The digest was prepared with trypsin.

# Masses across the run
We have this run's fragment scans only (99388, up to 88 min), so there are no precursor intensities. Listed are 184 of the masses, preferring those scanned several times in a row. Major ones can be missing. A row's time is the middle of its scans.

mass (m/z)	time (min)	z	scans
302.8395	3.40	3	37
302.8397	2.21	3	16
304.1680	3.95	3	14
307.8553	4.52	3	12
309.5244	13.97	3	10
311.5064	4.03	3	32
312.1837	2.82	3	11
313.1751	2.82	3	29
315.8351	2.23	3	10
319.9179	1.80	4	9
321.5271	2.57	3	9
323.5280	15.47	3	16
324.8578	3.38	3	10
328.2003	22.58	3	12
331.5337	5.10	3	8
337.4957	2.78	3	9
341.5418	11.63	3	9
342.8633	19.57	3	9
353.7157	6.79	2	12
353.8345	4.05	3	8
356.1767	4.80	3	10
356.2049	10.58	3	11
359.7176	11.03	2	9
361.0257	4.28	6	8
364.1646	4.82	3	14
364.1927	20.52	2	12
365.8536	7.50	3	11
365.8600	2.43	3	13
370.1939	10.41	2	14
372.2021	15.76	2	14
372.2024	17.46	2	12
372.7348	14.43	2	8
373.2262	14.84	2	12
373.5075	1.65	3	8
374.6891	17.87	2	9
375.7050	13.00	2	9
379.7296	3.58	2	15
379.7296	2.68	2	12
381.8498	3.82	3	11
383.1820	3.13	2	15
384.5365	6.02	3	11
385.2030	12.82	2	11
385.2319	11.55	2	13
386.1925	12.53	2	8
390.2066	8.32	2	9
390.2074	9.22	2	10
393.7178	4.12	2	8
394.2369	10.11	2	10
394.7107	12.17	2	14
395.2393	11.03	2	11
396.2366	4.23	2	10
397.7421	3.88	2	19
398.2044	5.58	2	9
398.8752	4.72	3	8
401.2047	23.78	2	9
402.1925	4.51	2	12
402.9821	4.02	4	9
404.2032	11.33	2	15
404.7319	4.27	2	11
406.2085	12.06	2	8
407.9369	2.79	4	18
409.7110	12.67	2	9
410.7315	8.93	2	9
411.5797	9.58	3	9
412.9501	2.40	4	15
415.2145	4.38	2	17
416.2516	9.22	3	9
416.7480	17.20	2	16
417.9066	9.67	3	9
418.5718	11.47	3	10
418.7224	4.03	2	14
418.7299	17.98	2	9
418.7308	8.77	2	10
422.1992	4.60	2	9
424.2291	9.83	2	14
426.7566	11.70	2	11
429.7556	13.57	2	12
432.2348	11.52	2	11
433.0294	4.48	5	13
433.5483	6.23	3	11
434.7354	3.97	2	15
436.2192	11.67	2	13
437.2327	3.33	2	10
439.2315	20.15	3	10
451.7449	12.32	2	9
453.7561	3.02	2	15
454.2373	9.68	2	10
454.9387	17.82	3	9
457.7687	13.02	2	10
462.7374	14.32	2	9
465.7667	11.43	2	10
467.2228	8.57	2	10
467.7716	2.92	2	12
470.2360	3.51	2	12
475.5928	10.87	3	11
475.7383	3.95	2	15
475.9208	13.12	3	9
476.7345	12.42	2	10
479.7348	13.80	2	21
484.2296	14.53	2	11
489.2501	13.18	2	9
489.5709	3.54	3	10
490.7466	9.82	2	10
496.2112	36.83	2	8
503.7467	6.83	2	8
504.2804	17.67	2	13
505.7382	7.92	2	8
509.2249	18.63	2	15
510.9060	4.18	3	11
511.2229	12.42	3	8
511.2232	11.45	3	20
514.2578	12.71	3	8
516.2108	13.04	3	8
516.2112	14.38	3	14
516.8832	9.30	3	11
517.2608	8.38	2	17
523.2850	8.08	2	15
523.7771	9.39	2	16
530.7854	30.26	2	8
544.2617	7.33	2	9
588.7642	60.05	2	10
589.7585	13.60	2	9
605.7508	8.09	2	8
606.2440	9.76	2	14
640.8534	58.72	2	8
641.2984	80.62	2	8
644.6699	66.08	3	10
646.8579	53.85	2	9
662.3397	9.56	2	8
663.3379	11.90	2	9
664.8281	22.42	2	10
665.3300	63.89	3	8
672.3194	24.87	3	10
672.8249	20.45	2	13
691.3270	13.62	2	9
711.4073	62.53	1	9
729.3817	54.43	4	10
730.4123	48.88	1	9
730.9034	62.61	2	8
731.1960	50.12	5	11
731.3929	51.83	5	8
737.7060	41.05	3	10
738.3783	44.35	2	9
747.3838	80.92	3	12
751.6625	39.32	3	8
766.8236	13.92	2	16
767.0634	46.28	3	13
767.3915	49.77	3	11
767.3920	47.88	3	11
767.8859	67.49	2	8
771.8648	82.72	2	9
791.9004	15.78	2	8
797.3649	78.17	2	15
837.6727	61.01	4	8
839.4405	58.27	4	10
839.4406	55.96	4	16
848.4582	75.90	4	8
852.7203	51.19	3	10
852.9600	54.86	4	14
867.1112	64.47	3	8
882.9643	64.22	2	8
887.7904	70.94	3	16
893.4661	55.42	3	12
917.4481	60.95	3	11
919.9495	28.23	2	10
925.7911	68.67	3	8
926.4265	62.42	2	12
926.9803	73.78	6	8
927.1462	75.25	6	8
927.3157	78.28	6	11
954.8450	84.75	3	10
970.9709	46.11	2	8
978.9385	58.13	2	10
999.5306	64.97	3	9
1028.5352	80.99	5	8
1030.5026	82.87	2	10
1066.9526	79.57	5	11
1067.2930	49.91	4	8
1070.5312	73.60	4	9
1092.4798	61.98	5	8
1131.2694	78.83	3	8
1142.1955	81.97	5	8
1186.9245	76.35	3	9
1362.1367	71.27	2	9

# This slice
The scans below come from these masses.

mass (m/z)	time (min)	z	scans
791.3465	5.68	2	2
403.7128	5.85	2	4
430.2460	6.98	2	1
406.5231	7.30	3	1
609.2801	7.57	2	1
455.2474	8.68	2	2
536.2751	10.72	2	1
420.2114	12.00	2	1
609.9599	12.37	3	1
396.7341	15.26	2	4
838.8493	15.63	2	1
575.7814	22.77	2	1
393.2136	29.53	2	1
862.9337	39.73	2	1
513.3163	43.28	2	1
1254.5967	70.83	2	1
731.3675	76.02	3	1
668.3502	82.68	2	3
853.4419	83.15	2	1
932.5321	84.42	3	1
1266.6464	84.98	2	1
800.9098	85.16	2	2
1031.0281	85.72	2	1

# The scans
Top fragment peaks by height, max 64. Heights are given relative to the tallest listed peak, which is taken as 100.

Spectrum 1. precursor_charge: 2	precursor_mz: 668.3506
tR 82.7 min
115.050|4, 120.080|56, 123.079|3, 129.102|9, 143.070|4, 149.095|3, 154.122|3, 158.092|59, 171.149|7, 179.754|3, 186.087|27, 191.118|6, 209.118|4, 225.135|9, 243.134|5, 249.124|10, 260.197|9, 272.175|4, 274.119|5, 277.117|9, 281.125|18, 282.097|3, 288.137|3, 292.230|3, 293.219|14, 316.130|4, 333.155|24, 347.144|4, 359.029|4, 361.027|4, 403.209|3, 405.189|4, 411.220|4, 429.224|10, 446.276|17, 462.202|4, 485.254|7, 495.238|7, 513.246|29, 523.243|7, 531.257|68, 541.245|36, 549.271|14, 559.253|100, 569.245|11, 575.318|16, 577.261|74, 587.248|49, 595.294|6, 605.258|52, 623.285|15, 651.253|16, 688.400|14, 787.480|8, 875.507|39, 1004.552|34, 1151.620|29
Peptide: NAFESVLEWLK
Estimated confidence: very high, 99%
Other possibilities: none
Ions assigned:
- y2, 260.197
- y3, 446.276
- y4, 575.318
- y5, 688.400
- y6, 787.480
- b2, 186.087
- b3, 333.155
- b4, 462.202
- y1-H2O, 129.102
- b3-NH3, 316.130
- a2, 158.092
- imm F, 120.080

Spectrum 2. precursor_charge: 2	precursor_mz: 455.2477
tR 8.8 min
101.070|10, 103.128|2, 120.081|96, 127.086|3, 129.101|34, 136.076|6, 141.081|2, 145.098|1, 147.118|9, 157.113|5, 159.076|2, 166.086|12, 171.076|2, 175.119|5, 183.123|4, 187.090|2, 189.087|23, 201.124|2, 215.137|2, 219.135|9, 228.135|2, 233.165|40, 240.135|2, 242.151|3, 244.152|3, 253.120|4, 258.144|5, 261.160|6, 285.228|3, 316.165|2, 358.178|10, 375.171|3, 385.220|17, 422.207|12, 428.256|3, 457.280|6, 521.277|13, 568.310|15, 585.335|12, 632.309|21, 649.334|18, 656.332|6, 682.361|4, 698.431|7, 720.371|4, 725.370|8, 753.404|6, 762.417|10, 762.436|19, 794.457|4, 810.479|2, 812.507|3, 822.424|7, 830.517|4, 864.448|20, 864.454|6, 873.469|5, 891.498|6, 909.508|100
Peptide: not identified

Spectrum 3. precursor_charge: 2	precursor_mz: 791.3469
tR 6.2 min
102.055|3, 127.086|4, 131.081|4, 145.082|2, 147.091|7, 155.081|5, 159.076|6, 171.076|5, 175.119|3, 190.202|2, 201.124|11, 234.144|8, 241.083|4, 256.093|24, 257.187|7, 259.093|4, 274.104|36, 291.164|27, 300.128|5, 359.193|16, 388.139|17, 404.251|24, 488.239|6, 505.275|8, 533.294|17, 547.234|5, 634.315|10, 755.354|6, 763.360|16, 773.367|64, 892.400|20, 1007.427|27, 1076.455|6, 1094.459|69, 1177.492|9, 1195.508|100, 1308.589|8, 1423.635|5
Peptide: ASDITSDEEEQTTR
Estimated confidence: very high, 99%
Other possibilities: none
Ions assigned:
- y1, 175.119
- y4, 505.275
- y5, 634.315
- y6, 763.360
- y7, 892.400
- y8, 1007.427
- y9, 1094.459
- y10, 1195.508
- y11, 1308.589
- b2, 159.076
- b3, 274.104
- b5, 488.239
- y9-H2O, 1076.455
- y10-H2O, 1177.492
- b3-H2O, 256.093
- a2, 131.081
- int EE-H2O, 241.083
- int EE, 259.093
- imm E, 102.055

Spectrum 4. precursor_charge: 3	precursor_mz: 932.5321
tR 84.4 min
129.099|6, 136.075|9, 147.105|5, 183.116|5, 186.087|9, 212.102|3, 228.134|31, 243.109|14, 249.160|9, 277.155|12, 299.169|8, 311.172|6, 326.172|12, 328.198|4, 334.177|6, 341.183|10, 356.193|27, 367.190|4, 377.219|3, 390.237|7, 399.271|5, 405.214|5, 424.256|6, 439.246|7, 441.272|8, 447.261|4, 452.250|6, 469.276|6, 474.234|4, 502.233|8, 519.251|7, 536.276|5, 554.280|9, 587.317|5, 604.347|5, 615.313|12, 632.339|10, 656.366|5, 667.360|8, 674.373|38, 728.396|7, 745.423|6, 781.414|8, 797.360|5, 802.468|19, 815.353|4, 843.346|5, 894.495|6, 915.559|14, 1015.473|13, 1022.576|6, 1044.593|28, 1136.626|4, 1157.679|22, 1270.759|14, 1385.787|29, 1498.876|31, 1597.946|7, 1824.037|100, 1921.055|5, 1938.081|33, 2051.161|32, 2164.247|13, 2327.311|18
Peptide: INAGLYILNPEVIDLIELKPTSIEK
Estimated confidence: very high, 99%
Other possibilities: none
Ions assigned:
- y6, 674.373
- y7, 802.468
- y8, 915.559
- y9, 1044.593
- y10, 1157.679
- y11, 1270.759
- y12, 1385.787
- y13, 1498.876
- y14, 1597.946
- y16, 1824.037
- y17, 1938.081
- y18, 2051.161
- y19, 2164.247
- y20, 2327.311
- b2, 228.134
- b3, 299.169
- b4, 356.193
- b5, 469.276
- b6, 632.339
- b7, 745.423
- y6-H2O, 656.366
- y17-NH3, 1921.055
- b5-NH3, 452.250
- b6-NH3, 615.313
- b7-NH3, 728.396
- a4, 328.198
- a6, 604.347
- int NA, 186.087
- int NP, 212.102
- int NAG, 243.109
- int LY-CO, 249.160
- int LY, 277.155
- int PEV, 326.172
- int GLY, 334.177
- int LYI, 390.237
- int AGLY, 405.214
- int VIDL, 441.272
- int GLYI, 447.261
- int PEVID, 554.280
- imm Y, 136.075

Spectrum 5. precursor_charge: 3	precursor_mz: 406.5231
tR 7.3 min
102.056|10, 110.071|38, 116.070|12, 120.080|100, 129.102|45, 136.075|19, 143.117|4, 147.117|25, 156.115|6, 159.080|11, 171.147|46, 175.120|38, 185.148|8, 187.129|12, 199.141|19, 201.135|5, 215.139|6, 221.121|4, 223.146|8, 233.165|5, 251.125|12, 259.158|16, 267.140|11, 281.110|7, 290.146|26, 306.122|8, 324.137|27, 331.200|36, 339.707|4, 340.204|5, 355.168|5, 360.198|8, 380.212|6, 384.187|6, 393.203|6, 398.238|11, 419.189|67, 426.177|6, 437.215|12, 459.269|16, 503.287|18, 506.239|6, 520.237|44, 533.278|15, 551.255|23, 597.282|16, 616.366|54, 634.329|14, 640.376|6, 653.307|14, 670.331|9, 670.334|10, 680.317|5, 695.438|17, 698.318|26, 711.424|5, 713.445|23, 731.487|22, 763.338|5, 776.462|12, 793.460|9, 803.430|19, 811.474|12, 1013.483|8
Peptide: GEHINFTEDR
Estimated confidence: very high, 99%
Other possibilities: none
Ions assigned:
- y1, 175.120
- y2, 290.146
- y3, 419.189
- y4, 520.237
- b4, 437.215
- b5, 551.255
- y6-H2O, 763.338
- y8-H2O, 1013.483
- b3-H2O, 306.122
- b6-H2O, 680.317
- imm E, 102.056
- imm H, 110.071
- imm F, 120.080

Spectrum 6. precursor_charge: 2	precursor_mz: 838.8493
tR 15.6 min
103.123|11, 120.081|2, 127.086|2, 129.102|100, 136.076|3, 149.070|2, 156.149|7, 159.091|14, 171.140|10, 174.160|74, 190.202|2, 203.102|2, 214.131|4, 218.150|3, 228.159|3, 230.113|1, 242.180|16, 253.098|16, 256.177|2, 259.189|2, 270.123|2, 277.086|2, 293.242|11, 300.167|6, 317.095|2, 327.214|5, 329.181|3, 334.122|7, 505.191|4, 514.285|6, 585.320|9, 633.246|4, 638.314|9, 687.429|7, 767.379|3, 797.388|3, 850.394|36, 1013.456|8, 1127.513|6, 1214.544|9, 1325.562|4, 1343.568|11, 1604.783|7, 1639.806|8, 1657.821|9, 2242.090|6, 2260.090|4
Peptide: WM[+15.9949]ESNYPDYEQAK
Estimated confidence: high, 95%
Other possibilities: none
Ions assigned:
- y2, 218.150
- y5, 638.314
- y7, 850.394
- y8, 1013.456
- y10, 1214.544
- y11, 1343.568
- b2, 334.122
- y1-H2O, 129.102
- y3-NH3, 329.181
- y11-H2O, 1325.562
- b2-CH4SO, 270.123
- int PDYE, 505.191
- imm Y, 136.076
- imm W, 159.091

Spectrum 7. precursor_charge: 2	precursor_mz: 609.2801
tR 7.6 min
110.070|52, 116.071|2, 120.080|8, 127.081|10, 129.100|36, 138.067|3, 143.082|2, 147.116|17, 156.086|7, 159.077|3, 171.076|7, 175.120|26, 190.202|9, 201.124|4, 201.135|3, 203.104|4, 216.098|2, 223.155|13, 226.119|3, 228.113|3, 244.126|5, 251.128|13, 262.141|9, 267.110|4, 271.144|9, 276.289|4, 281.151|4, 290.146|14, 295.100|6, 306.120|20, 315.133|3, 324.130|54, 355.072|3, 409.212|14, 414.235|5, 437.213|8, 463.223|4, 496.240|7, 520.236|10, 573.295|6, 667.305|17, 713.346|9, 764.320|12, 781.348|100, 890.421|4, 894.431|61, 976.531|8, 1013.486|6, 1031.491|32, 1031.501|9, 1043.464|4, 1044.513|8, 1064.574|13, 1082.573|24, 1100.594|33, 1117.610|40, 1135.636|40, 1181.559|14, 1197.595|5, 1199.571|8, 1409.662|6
Same neutral mass as scan 5, in a different charge state and at about the same time. The peaks in common include scan 5's b4, y1, y2 and y4.
Peptide: GEHINFTEDR
Estimated confidence: very high, 99%
Other possibilities: none
Ions assigned:
- y1, 175.120
- y2, 290.146
- y4, 520.236
- y5, 667.305
- y6, 781.348
- y7, 894.431
- y8, 1031.491
- b3, 324.130
- b4, 437.213
- y6-NH3, 764.320
- y8-H2O, 1013.486
- b3-H2O, 306.120
- a2, 159.077
- int EH, 267.110
- imm H, 110.070
- imm F, 120.080

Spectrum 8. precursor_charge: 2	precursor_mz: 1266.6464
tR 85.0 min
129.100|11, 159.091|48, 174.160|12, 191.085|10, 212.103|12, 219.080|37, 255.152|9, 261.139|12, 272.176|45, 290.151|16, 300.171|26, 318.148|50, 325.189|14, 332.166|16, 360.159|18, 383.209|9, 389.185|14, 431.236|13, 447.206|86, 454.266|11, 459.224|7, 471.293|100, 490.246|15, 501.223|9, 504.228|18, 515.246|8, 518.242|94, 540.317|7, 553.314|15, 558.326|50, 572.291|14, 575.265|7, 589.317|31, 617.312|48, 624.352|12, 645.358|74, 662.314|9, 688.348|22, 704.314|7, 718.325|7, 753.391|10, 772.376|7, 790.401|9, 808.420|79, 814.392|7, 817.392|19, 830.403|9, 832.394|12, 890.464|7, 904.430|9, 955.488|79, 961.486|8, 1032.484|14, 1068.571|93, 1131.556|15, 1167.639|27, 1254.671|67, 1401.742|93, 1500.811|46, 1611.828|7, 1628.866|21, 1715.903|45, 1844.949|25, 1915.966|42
Peptide: WIM[+15.9949]AVAESQVFSVLFYSSPNLK
Estimated confidence: very high, 99%
Other possibilities: none
Ions assigned:
- y4, 471.293
- y5, 558.326
- y6, 645.358
- y7, 808.420
- y8, 955.488
- y9, 1068.571
- y10, 1167.639
- y11, 1254.671
- y12, 1401.742
- y13, 1500.811
- y14, 1628.866
- y15, 1715.903
- y16, 1844.949
- y17, 1915.966
- b2, 300.171
- b3, 447.206
- b4, 518.242
- b5, 617.312
- b6, 688.348
- b7, 817.392
- b8, 904.430
- b9, 1032.484
- b10, 1131.556
- y4-NH3, 454.266
- y5-H2O, 540.317
- y7-H2O, 790.401
- y14-NH3, 1611.828
- b3-CH4SO, 383.209
- b5-CH4SO, 553.314
- b6-CH4SO, 624.352
- b7-CH4SO, 753.391
- a2, 272.176
- a4, 490.246
- a5, 589.317
- int M[+15.9949]A-CO, 191.085
- int PN, 212.103
- int M[+15.9949]A, 219.080
- int M[+15.9949]AV, 318.148
- int PNL, 325.189
- int IM[+15.9949]A, 332.166
- int M[+15.9949]AVA, 389.185
- imm W, 159.091

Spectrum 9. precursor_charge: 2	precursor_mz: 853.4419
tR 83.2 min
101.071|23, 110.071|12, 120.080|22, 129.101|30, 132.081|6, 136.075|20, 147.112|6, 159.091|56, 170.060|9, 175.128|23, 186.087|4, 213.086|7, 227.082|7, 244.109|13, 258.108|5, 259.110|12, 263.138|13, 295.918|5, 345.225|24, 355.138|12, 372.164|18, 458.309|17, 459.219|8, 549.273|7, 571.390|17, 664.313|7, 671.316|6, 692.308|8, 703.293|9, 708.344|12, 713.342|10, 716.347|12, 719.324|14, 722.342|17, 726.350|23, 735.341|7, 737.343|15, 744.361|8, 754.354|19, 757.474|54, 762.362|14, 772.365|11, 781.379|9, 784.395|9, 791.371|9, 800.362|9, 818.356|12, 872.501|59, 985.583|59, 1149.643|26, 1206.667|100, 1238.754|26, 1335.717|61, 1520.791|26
Peptide: WGQEGYIDWLIGLR
Estimated confidence: high, 95%
Other possibilities: WGQEGYLDWLIGLR (very low, 5%)
Mass alone cannot separate the I and L versions.
Ions assigned for the first candidate:
- y3, 345.225
- y4, 458.309
- y5, 571.390
- y6, 757.474
- y7, 872.501
- y8, 985.583
- b2, 244.109
- b3, 372.164
- b3-NH3, 355.138
- imm Q, 101.071
- imm Y, 136.075
- imm W, 159.091

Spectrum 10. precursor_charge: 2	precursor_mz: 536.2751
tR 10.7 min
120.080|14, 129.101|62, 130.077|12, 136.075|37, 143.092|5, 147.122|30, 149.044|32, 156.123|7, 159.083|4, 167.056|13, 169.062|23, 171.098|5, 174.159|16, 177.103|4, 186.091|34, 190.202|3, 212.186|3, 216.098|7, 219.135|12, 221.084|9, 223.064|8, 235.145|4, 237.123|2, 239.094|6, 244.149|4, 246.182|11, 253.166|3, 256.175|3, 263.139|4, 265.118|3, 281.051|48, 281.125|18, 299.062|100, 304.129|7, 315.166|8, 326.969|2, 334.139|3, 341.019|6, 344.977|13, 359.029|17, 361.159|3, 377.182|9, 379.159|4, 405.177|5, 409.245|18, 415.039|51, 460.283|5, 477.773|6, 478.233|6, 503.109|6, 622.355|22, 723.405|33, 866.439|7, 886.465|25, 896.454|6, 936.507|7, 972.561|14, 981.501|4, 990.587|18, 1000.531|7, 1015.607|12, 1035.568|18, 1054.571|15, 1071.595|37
Peptide: ANYTNVYVK
Estimated confidence: very high, 99%
Other possibilities: none
Ions assigned:
- y2, 246.182
- y3, 409.245
- y5, 622.355
- y6, 723.405
- y7, 886.465
- y1-H2O, 129.101
- b2-NH3, 169.062
- imm Y, 136.075

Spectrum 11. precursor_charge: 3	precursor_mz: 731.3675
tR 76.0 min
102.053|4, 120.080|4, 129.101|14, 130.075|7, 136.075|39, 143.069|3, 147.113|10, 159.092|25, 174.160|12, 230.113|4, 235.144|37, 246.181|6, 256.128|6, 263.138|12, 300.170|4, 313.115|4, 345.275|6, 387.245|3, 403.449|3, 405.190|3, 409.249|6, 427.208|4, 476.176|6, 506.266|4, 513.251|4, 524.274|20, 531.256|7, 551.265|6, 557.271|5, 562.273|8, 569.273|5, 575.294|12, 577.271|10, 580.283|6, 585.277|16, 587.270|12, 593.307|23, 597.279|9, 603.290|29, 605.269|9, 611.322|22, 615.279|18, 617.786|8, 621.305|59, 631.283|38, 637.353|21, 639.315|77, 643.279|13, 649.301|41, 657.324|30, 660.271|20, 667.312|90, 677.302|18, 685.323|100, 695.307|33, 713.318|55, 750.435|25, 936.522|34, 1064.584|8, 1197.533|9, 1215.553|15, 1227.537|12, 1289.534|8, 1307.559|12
Peptide: YVYNDTVTATQWLIDYVK
Estimated confidence: very high, 99%
Other possibilities: none
Ions assigned:
- y1, 147.113
- y2, 246.181
- y3, 409.249
- y4, 524.274
- y5, 637.353
- y6, 750.435
- y7, 936.522
- y8, 1064.584
- b2, 263.138
- y1-H2O, 129.101
- y4-H2O, 506.266
- a2, 235.144
- imm Y, 136.075
- imm W, 159.092

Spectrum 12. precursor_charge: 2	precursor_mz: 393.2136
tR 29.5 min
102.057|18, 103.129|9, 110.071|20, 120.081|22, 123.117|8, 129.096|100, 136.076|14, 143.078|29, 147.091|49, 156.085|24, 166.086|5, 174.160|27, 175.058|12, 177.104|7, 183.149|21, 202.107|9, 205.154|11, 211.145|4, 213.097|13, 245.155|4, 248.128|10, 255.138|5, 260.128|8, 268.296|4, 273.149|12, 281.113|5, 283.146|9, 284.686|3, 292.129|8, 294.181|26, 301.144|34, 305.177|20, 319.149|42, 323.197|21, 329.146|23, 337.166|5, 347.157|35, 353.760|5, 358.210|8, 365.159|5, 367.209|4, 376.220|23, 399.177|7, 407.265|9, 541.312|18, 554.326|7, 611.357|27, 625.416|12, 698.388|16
Peptide: SSGFIFK
Estimated confidence: high, 85%
Other possibilities: something else (very low, 15%)
Ions assigned:
- y2, 294.181
- y3, 407.265
- y4, 554.326
- y5, 611.357
- y6, 698.388
- imm F, 120.081

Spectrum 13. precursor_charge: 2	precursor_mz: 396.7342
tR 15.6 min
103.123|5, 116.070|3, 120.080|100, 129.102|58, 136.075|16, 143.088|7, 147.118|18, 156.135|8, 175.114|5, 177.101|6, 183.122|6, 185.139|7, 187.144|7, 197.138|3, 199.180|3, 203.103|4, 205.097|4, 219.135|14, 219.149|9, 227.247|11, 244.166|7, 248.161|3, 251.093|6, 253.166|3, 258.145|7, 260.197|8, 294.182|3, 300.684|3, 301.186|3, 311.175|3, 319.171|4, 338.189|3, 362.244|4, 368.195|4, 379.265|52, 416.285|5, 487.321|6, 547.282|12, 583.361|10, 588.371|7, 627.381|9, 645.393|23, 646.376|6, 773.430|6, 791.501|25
Peptide: FGTAGVLK
Estimated confidence: very high, 98%
Other possibilities: none
Ions assigned:
- y2, 260.197
- y4, 416.285
- y5, 487.321
- y5²⁺, 244.166
- y6, 588.371
- y7, 645.393
- b2, 205.097
- y1-H2O, 129.102
- y7-H2O, 627.381
- a2, 177.101
- imm F, 120.080

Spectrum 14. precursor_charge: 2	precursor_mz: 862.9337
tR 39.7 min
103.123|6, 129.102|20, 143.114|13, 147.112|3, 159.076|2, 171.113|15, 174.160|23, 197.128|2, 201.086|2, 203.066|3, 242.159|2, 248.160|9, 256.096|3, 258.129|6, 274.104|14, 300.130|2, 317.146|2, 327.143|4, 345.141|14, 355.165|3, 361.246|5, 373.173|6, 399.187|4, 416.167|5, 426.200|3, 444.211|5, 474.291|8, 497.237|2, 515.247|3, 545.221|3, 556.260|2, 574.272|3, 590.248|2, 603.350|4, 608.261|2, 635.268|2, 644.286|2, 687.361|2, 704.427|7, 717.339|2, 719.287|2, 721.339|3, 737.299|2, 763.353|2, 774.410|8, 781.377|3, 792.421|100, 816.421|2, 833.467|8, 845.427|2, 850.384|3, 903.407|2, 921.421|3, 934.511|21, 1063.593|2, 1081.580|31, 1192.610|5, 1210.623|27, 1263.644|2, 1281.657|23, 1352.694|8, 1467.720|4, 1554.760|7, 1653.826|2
Peptide: VASDAAEFTETELITK
Estimated confidence: very high, 99%
Other possibilities: none
Ions assigned:
- y1, 147.112
- y2, 248.160
- y3, 361.246
- y6, 704.427
- y7, 833.467
- y8, 934.511
- y9, 1081.580
- y10, 1210.623
- y11, 1281.657
- y12, 1352.694
- y13, 1467.720
- y14, 1554.760
- b2, 171.113
- b4, 373.173
- b5, 444.211
- b6, 515.247
- b7, 644.286
- y1-H2O, 129.102
- y10-H2O, 1192.610
- y11-H2O, 1263.644
- b4-H2O, 355.165
- b5-H2O, 426.200
- b6-H2O, 497.237
- int AS, 159.076
- int AE, 201.086
- int SD, 203.066
- int ASD, 274.104
- int ASDA, 345.141

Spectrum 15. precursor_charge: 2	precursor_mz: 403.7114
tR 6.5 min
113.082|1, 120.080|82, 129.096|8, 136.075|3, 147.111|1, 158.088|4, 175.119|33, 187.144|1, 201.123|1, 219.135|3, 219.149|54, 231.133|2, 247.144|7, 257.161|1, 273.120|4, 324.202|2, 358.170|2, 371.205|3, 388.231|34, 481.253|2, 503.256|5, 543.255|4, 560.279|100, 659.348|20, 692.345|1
Peptide: FVGDGGVR
Estimated confidence: very high, 99%
Other possibilities: none
Ions assigned:
- y1, 175.119
- y4, 388.231
- y5, 503.256
- y6, 560.279
- y7, 659.348
- b2, 247.144
- y2-NH3, 257.161
- y4-NH3, 371.205
- y6-NH3, 543.255
- a2, 219.149
- imm F, 120.080

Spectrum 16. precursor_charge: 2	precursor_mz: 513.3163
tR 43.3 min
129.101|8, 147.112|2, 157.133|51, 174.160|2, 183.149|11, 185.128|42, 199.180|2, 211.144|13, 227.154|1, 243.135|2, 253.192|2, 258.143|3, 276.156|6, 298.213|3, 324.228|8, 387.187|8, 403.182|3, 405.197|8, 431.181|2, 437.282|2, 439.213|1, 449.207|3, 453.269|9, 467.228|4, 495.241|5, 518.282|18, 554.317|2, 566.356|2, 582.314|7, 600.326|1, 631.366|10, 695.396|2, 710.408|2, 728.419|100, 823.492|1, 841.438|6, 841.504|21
Peptide: AILPIIEEK
Estimated confidence: very high, 99%
Other possibilities: none
Ions assigned:
- y1, 147.112
- y2, 276.156
- y3, 405.197
- y4, 518.282
- y5, 631.366
- y6, 728.419
- y7, 841.504
- b2, 185.128
- b3, 298.213
- y1-H2O, 129.101
- y2-H2O, 258.143
- y3-H2O, 387.187
- y6-H2O, 710.408
- y7-H2O, 823.492
- a2, 157.133
- int LP-CO, 183.149
- int LP, 211.144
- int IE, 243.135
- int ILP, 324.228
- int PIIE, 453.269
- int PIIEE, 582.314

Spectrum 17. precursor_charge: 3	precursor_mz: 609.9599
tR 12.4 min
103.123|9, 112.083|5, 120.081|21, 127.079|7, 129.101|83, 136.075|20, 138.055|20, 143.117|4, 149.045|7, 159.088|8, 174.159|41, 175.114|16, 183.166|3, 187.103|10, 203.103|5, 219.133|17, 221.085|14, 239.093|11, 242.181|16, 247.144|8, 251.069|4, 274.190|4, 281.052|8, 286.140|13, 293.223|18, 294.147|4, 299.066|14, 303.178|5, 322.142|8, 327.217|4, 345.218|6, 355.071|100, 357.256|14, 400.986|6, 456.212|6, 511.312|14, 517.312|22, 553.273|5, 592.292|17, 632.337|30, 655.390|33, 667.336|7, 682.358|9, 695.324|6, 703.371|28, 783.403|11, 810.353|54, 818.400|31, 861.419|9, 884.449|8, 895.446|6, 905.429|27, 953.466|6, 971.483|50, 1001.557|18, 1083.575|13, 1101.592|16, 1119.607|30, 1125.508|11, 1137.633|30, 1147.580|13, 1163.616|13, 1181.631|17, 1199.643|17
Peptide: YGHHTVDLSDADTLQR
Estimated confidence: very high, 99%
Other possibilities: none
Ions assigned:
- y2, 303.178
- y4, 517.312
- y5, 632.337
- y6, 703.371
- y7, 818.400
- y8, 905.429
- y12²⁺, 667.336
- b6, 695.324
- b7, 810.353
- b10, 1125.508
- imm Y, 136.075

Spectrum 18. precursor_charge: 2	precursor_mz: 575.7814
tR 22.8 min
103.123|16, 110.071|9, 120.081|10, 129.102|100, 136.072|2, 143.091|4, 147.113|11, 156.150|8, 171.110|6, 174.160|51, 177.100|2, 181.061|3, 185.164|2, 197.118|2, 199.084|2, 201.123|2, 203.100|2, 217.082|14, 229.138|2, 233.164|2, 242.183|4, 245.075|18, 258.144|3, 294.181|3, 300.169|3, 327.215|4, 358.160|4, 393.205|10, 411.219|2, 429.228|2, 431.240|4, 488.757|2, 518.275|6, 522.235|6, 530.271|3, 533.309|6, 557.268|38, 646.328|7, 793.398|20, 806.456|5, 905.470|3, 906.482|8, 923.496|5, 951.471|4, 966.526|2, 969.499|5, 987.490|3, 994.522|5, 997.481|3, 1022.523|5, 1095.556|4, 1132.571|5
Peptide: DELFQSHFK
Estimated confidence: very high, 99%
Other possibilities: none
Ions assigned:
- y1, 147.113
- y2, 294.181
- y3, 431.240
- y4, 518.275
- y5, 646.328
- y6, 793.398
- y7, 906.482
- b2, 245.075
- b3, 358.160
- y1-H2O, 129.102
- a2, 217.082
- imm H, 110.071
- imm F, 120.081

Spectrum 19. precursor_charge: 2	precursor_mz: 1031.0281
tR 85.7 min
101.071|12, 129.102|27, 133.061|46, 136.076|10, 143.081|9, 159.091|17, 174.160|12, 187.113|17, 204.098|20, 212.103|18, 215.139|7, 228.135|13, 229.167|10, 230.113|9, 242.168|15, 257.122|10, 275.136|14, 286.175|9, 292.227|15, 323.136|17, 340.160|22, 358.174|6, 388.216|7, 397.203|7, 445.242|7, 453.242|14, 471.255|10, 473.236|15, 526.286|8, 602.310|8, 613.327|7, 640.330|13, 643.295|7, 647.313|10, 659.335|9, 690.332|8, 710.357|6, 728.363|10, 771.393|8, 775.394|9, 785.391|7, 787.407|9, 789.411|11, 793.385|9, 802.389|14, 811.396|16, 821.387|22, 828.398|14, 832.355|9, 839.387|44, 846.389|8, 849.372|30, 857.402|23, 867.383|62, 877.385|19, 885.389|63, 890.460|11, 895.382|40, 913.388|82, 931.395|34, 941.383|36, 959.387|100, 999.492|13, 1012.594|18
Peptide: no peptide assigned

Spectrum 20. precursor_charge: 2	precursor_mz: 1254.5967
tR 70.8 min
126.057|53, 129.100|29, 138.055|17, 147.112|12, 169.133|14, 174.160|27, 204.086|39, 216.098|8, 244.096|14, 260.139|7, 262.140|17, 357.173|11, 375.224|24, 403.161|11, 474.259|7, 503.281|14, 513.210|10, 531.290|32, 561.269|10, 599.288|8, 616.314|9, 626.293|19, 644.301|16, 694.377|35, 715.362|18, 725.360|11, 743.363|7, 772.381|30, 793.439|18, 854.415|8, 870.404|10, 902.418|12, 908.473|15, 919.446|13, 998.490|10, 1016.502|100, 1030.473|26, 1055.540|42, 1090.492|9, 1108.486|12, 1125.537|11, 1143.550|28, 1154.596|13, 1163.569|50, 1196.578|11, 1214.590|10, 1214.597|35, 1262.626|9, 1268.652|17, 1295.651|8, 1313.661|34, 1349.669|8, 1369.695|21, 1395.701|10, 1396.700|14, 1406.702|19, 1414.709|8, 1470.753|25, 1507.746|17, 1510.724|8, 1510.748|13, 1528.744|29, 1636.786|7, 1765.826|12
Peptide: TWDAGLVEETGSVFPFGPDGAEVK
Estimated confidence: very high, 99%
Other possibilities: none
Ions assigned:
- y1, 147.112
- y3, 375.224
- y5, 503.281
- y7, 715.362
- y8, 772.381
- y9, 919.446
- y10, 1016.502
- y11, 1163.569
- y12, 1262.626
- y13, 1349.669
- y14, 1406.702
- y15, 1507.746
- y16, 1636.786
- y17, 1765.826
- b3, 403.161
- b6, 644.301
- b7, 743.363
- y9-NH3, 902.418
- y10-H2O, 998.490
- b5-H2O, 513.210
- b6-H2O, 626.293
- b7-H2O, 725.360
- b8-H2O, 854.415
- a2, 260.139
- int DAGL, 357.173

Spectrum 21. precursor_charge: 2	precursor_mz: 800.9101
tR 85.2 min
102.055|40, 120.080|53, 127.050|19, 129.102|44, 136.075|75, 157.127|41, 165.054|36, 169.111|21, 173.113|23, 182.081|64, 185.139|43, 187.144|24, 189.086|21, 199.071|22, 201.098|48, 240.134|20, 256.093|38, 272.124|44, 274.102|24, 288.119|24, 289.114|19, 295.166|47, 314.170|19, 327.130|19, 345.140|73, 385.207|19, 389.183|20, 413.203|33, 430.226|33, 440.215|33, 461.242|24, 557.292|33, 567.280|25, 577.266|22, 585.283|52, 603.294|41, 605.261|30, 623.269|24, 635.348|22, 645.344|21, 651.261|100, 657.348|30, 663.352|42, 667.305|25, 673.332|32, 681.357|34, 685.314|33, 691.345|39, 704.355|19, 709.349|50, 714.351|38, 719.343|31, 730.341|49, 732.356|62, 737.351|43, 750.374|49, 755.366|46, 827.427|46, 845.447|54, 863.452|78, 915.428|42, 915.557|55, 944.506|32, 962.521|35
Peptide: TSTIEAFLVGSEALY
Estimated confidence: very high, 99%
Other possibilities: none
Ions assigned:
- y1, 182.081
- y2, 295.166
- b2, 189.086
- b6, 603.294
- b7, 750.374
- b8, 863.452
- b9, 962.521
- b3-H2O, 272.124
- b4-H2O, 385.207
- b6-H2O, 585.283
- b7-H2O, 732.356
- b8-H2O, 845.447
- b9-H2O, 944.506
- int GSE-H2O, 256.093
- int GSE, 274.102
- int SEA, 288.119
- int IEA, 314.170
- int GSEA, 345.140
- int IEAF, 461.242
- imm E, 102.055
- imm F, 120.080
- imm Y, 136.075

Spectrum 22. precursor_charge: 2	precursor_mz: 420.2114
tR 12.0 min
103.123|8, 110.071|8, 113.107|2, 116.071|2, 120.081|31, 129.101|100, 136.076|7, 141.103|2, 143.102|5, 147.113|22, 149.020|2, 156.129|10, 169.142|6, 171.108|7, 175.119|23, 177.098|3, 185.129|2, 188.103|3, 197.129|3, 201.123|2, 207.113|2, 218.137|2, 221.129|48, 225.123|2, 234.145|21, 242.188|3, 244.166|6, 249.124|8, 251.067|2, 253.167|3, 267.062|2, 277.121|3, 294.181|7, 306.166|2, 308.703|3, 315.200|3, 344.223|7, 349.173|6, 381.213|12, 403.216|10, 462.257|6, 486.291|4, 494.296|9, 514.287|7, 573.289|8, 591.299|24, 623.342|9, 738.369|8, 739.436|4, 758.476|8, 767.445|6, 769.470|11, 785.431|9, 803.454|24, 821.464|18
Peptide: TFELDSK
Estimated confidence: very high, 99%
Other possibilities: none
Ions assigned:
- y1, 147.113
- y2, 234.145
- y3, 349.173
- y4, 462.257
- y5, 591.299
- y6, 738.369
- b2, 249.124
- y1-H2O, 129.101
- y5-H2O, 573.289
- a2, 221.129
- imm F, 120.081

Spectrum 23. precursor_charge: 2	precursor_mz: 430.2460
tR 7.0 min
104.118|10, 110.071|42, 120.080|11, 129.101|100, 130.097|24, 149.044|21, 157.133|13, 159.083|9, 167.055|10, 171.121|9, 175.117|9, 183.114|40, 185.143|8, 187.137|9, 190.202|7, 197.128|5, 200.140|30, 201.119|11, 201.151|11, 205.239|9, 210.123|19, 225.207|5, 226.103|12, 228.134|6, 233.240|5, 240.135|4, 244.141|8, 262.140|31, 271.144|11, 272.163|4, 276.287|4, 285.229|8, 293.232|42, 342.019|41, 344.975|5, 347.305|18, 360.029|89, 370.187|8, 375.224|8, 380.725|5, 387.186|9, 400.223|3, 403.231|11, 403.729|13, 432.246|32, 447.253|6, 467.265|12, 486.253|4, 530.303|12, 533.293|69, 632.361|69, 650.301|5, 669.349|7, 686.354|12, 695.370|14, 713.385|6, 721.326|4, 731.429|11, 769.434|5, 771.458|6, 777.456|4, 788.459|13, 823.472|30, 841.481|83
Peptide: QVVTGLDK
Estimated confidence: very high, 99%
Other possibilities: none
Ions assigned:
- y2, 262.140
- y3, 375.224
- y4, 432.246
- y5, 533.293
- y6, 632.361
- y7, 731.429
- b2, 228.134
- b7, 713.385
- y1-H2O, 129.101
- b2-H2O, 210.123
- b5-H2O, 467.265
- b7-H2O, 695.370
- a2, 200.140
- int TGL, 272.163
- int TGLD, 387.186

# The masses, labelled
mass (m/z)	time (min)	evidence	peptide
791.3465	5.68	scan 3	ASDITSDEEEQTTR
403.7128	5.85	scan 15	FVGDGGVR
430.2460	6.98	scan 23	QVVTGLDK
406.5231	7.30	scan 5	GEHINFTEDR
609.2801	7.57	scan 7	GEHINFTEDR
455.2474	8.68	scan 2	unknown
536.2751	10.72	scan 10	ANYTNVYVK
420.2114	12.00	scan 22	TFELDSK
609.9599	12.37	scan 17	YGHHTVDLSDADTLQR
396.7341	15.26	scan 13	FGTAGVLK
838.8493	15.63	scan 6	WM[+15.9949]ESNYPDYEQAK
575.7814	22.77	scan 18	DELFQSHFK
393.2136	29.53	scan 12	SSGFIFK
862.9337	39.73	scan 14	VASDAAEFTETELITK
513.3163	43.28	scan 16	AILPIIEEK
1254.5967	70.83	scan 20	TWDAGLVEETGSVFPFGPDGAEVK
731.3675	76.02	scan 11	YVYNDTVTATQWLIDYVK
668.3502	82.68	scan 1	NAFESVLEWLK
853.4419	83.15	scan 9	WGQEGYIDWLIGLR
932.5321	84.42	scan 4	INAGLYILNPEVIDLIELKPTSIEK
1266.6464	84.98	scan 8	WIM[+15.9949]AVAESQVFSVLFYSSPNLK
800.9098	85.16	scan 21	TSTIEAFLVGSEALY
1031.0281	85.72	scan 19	unknown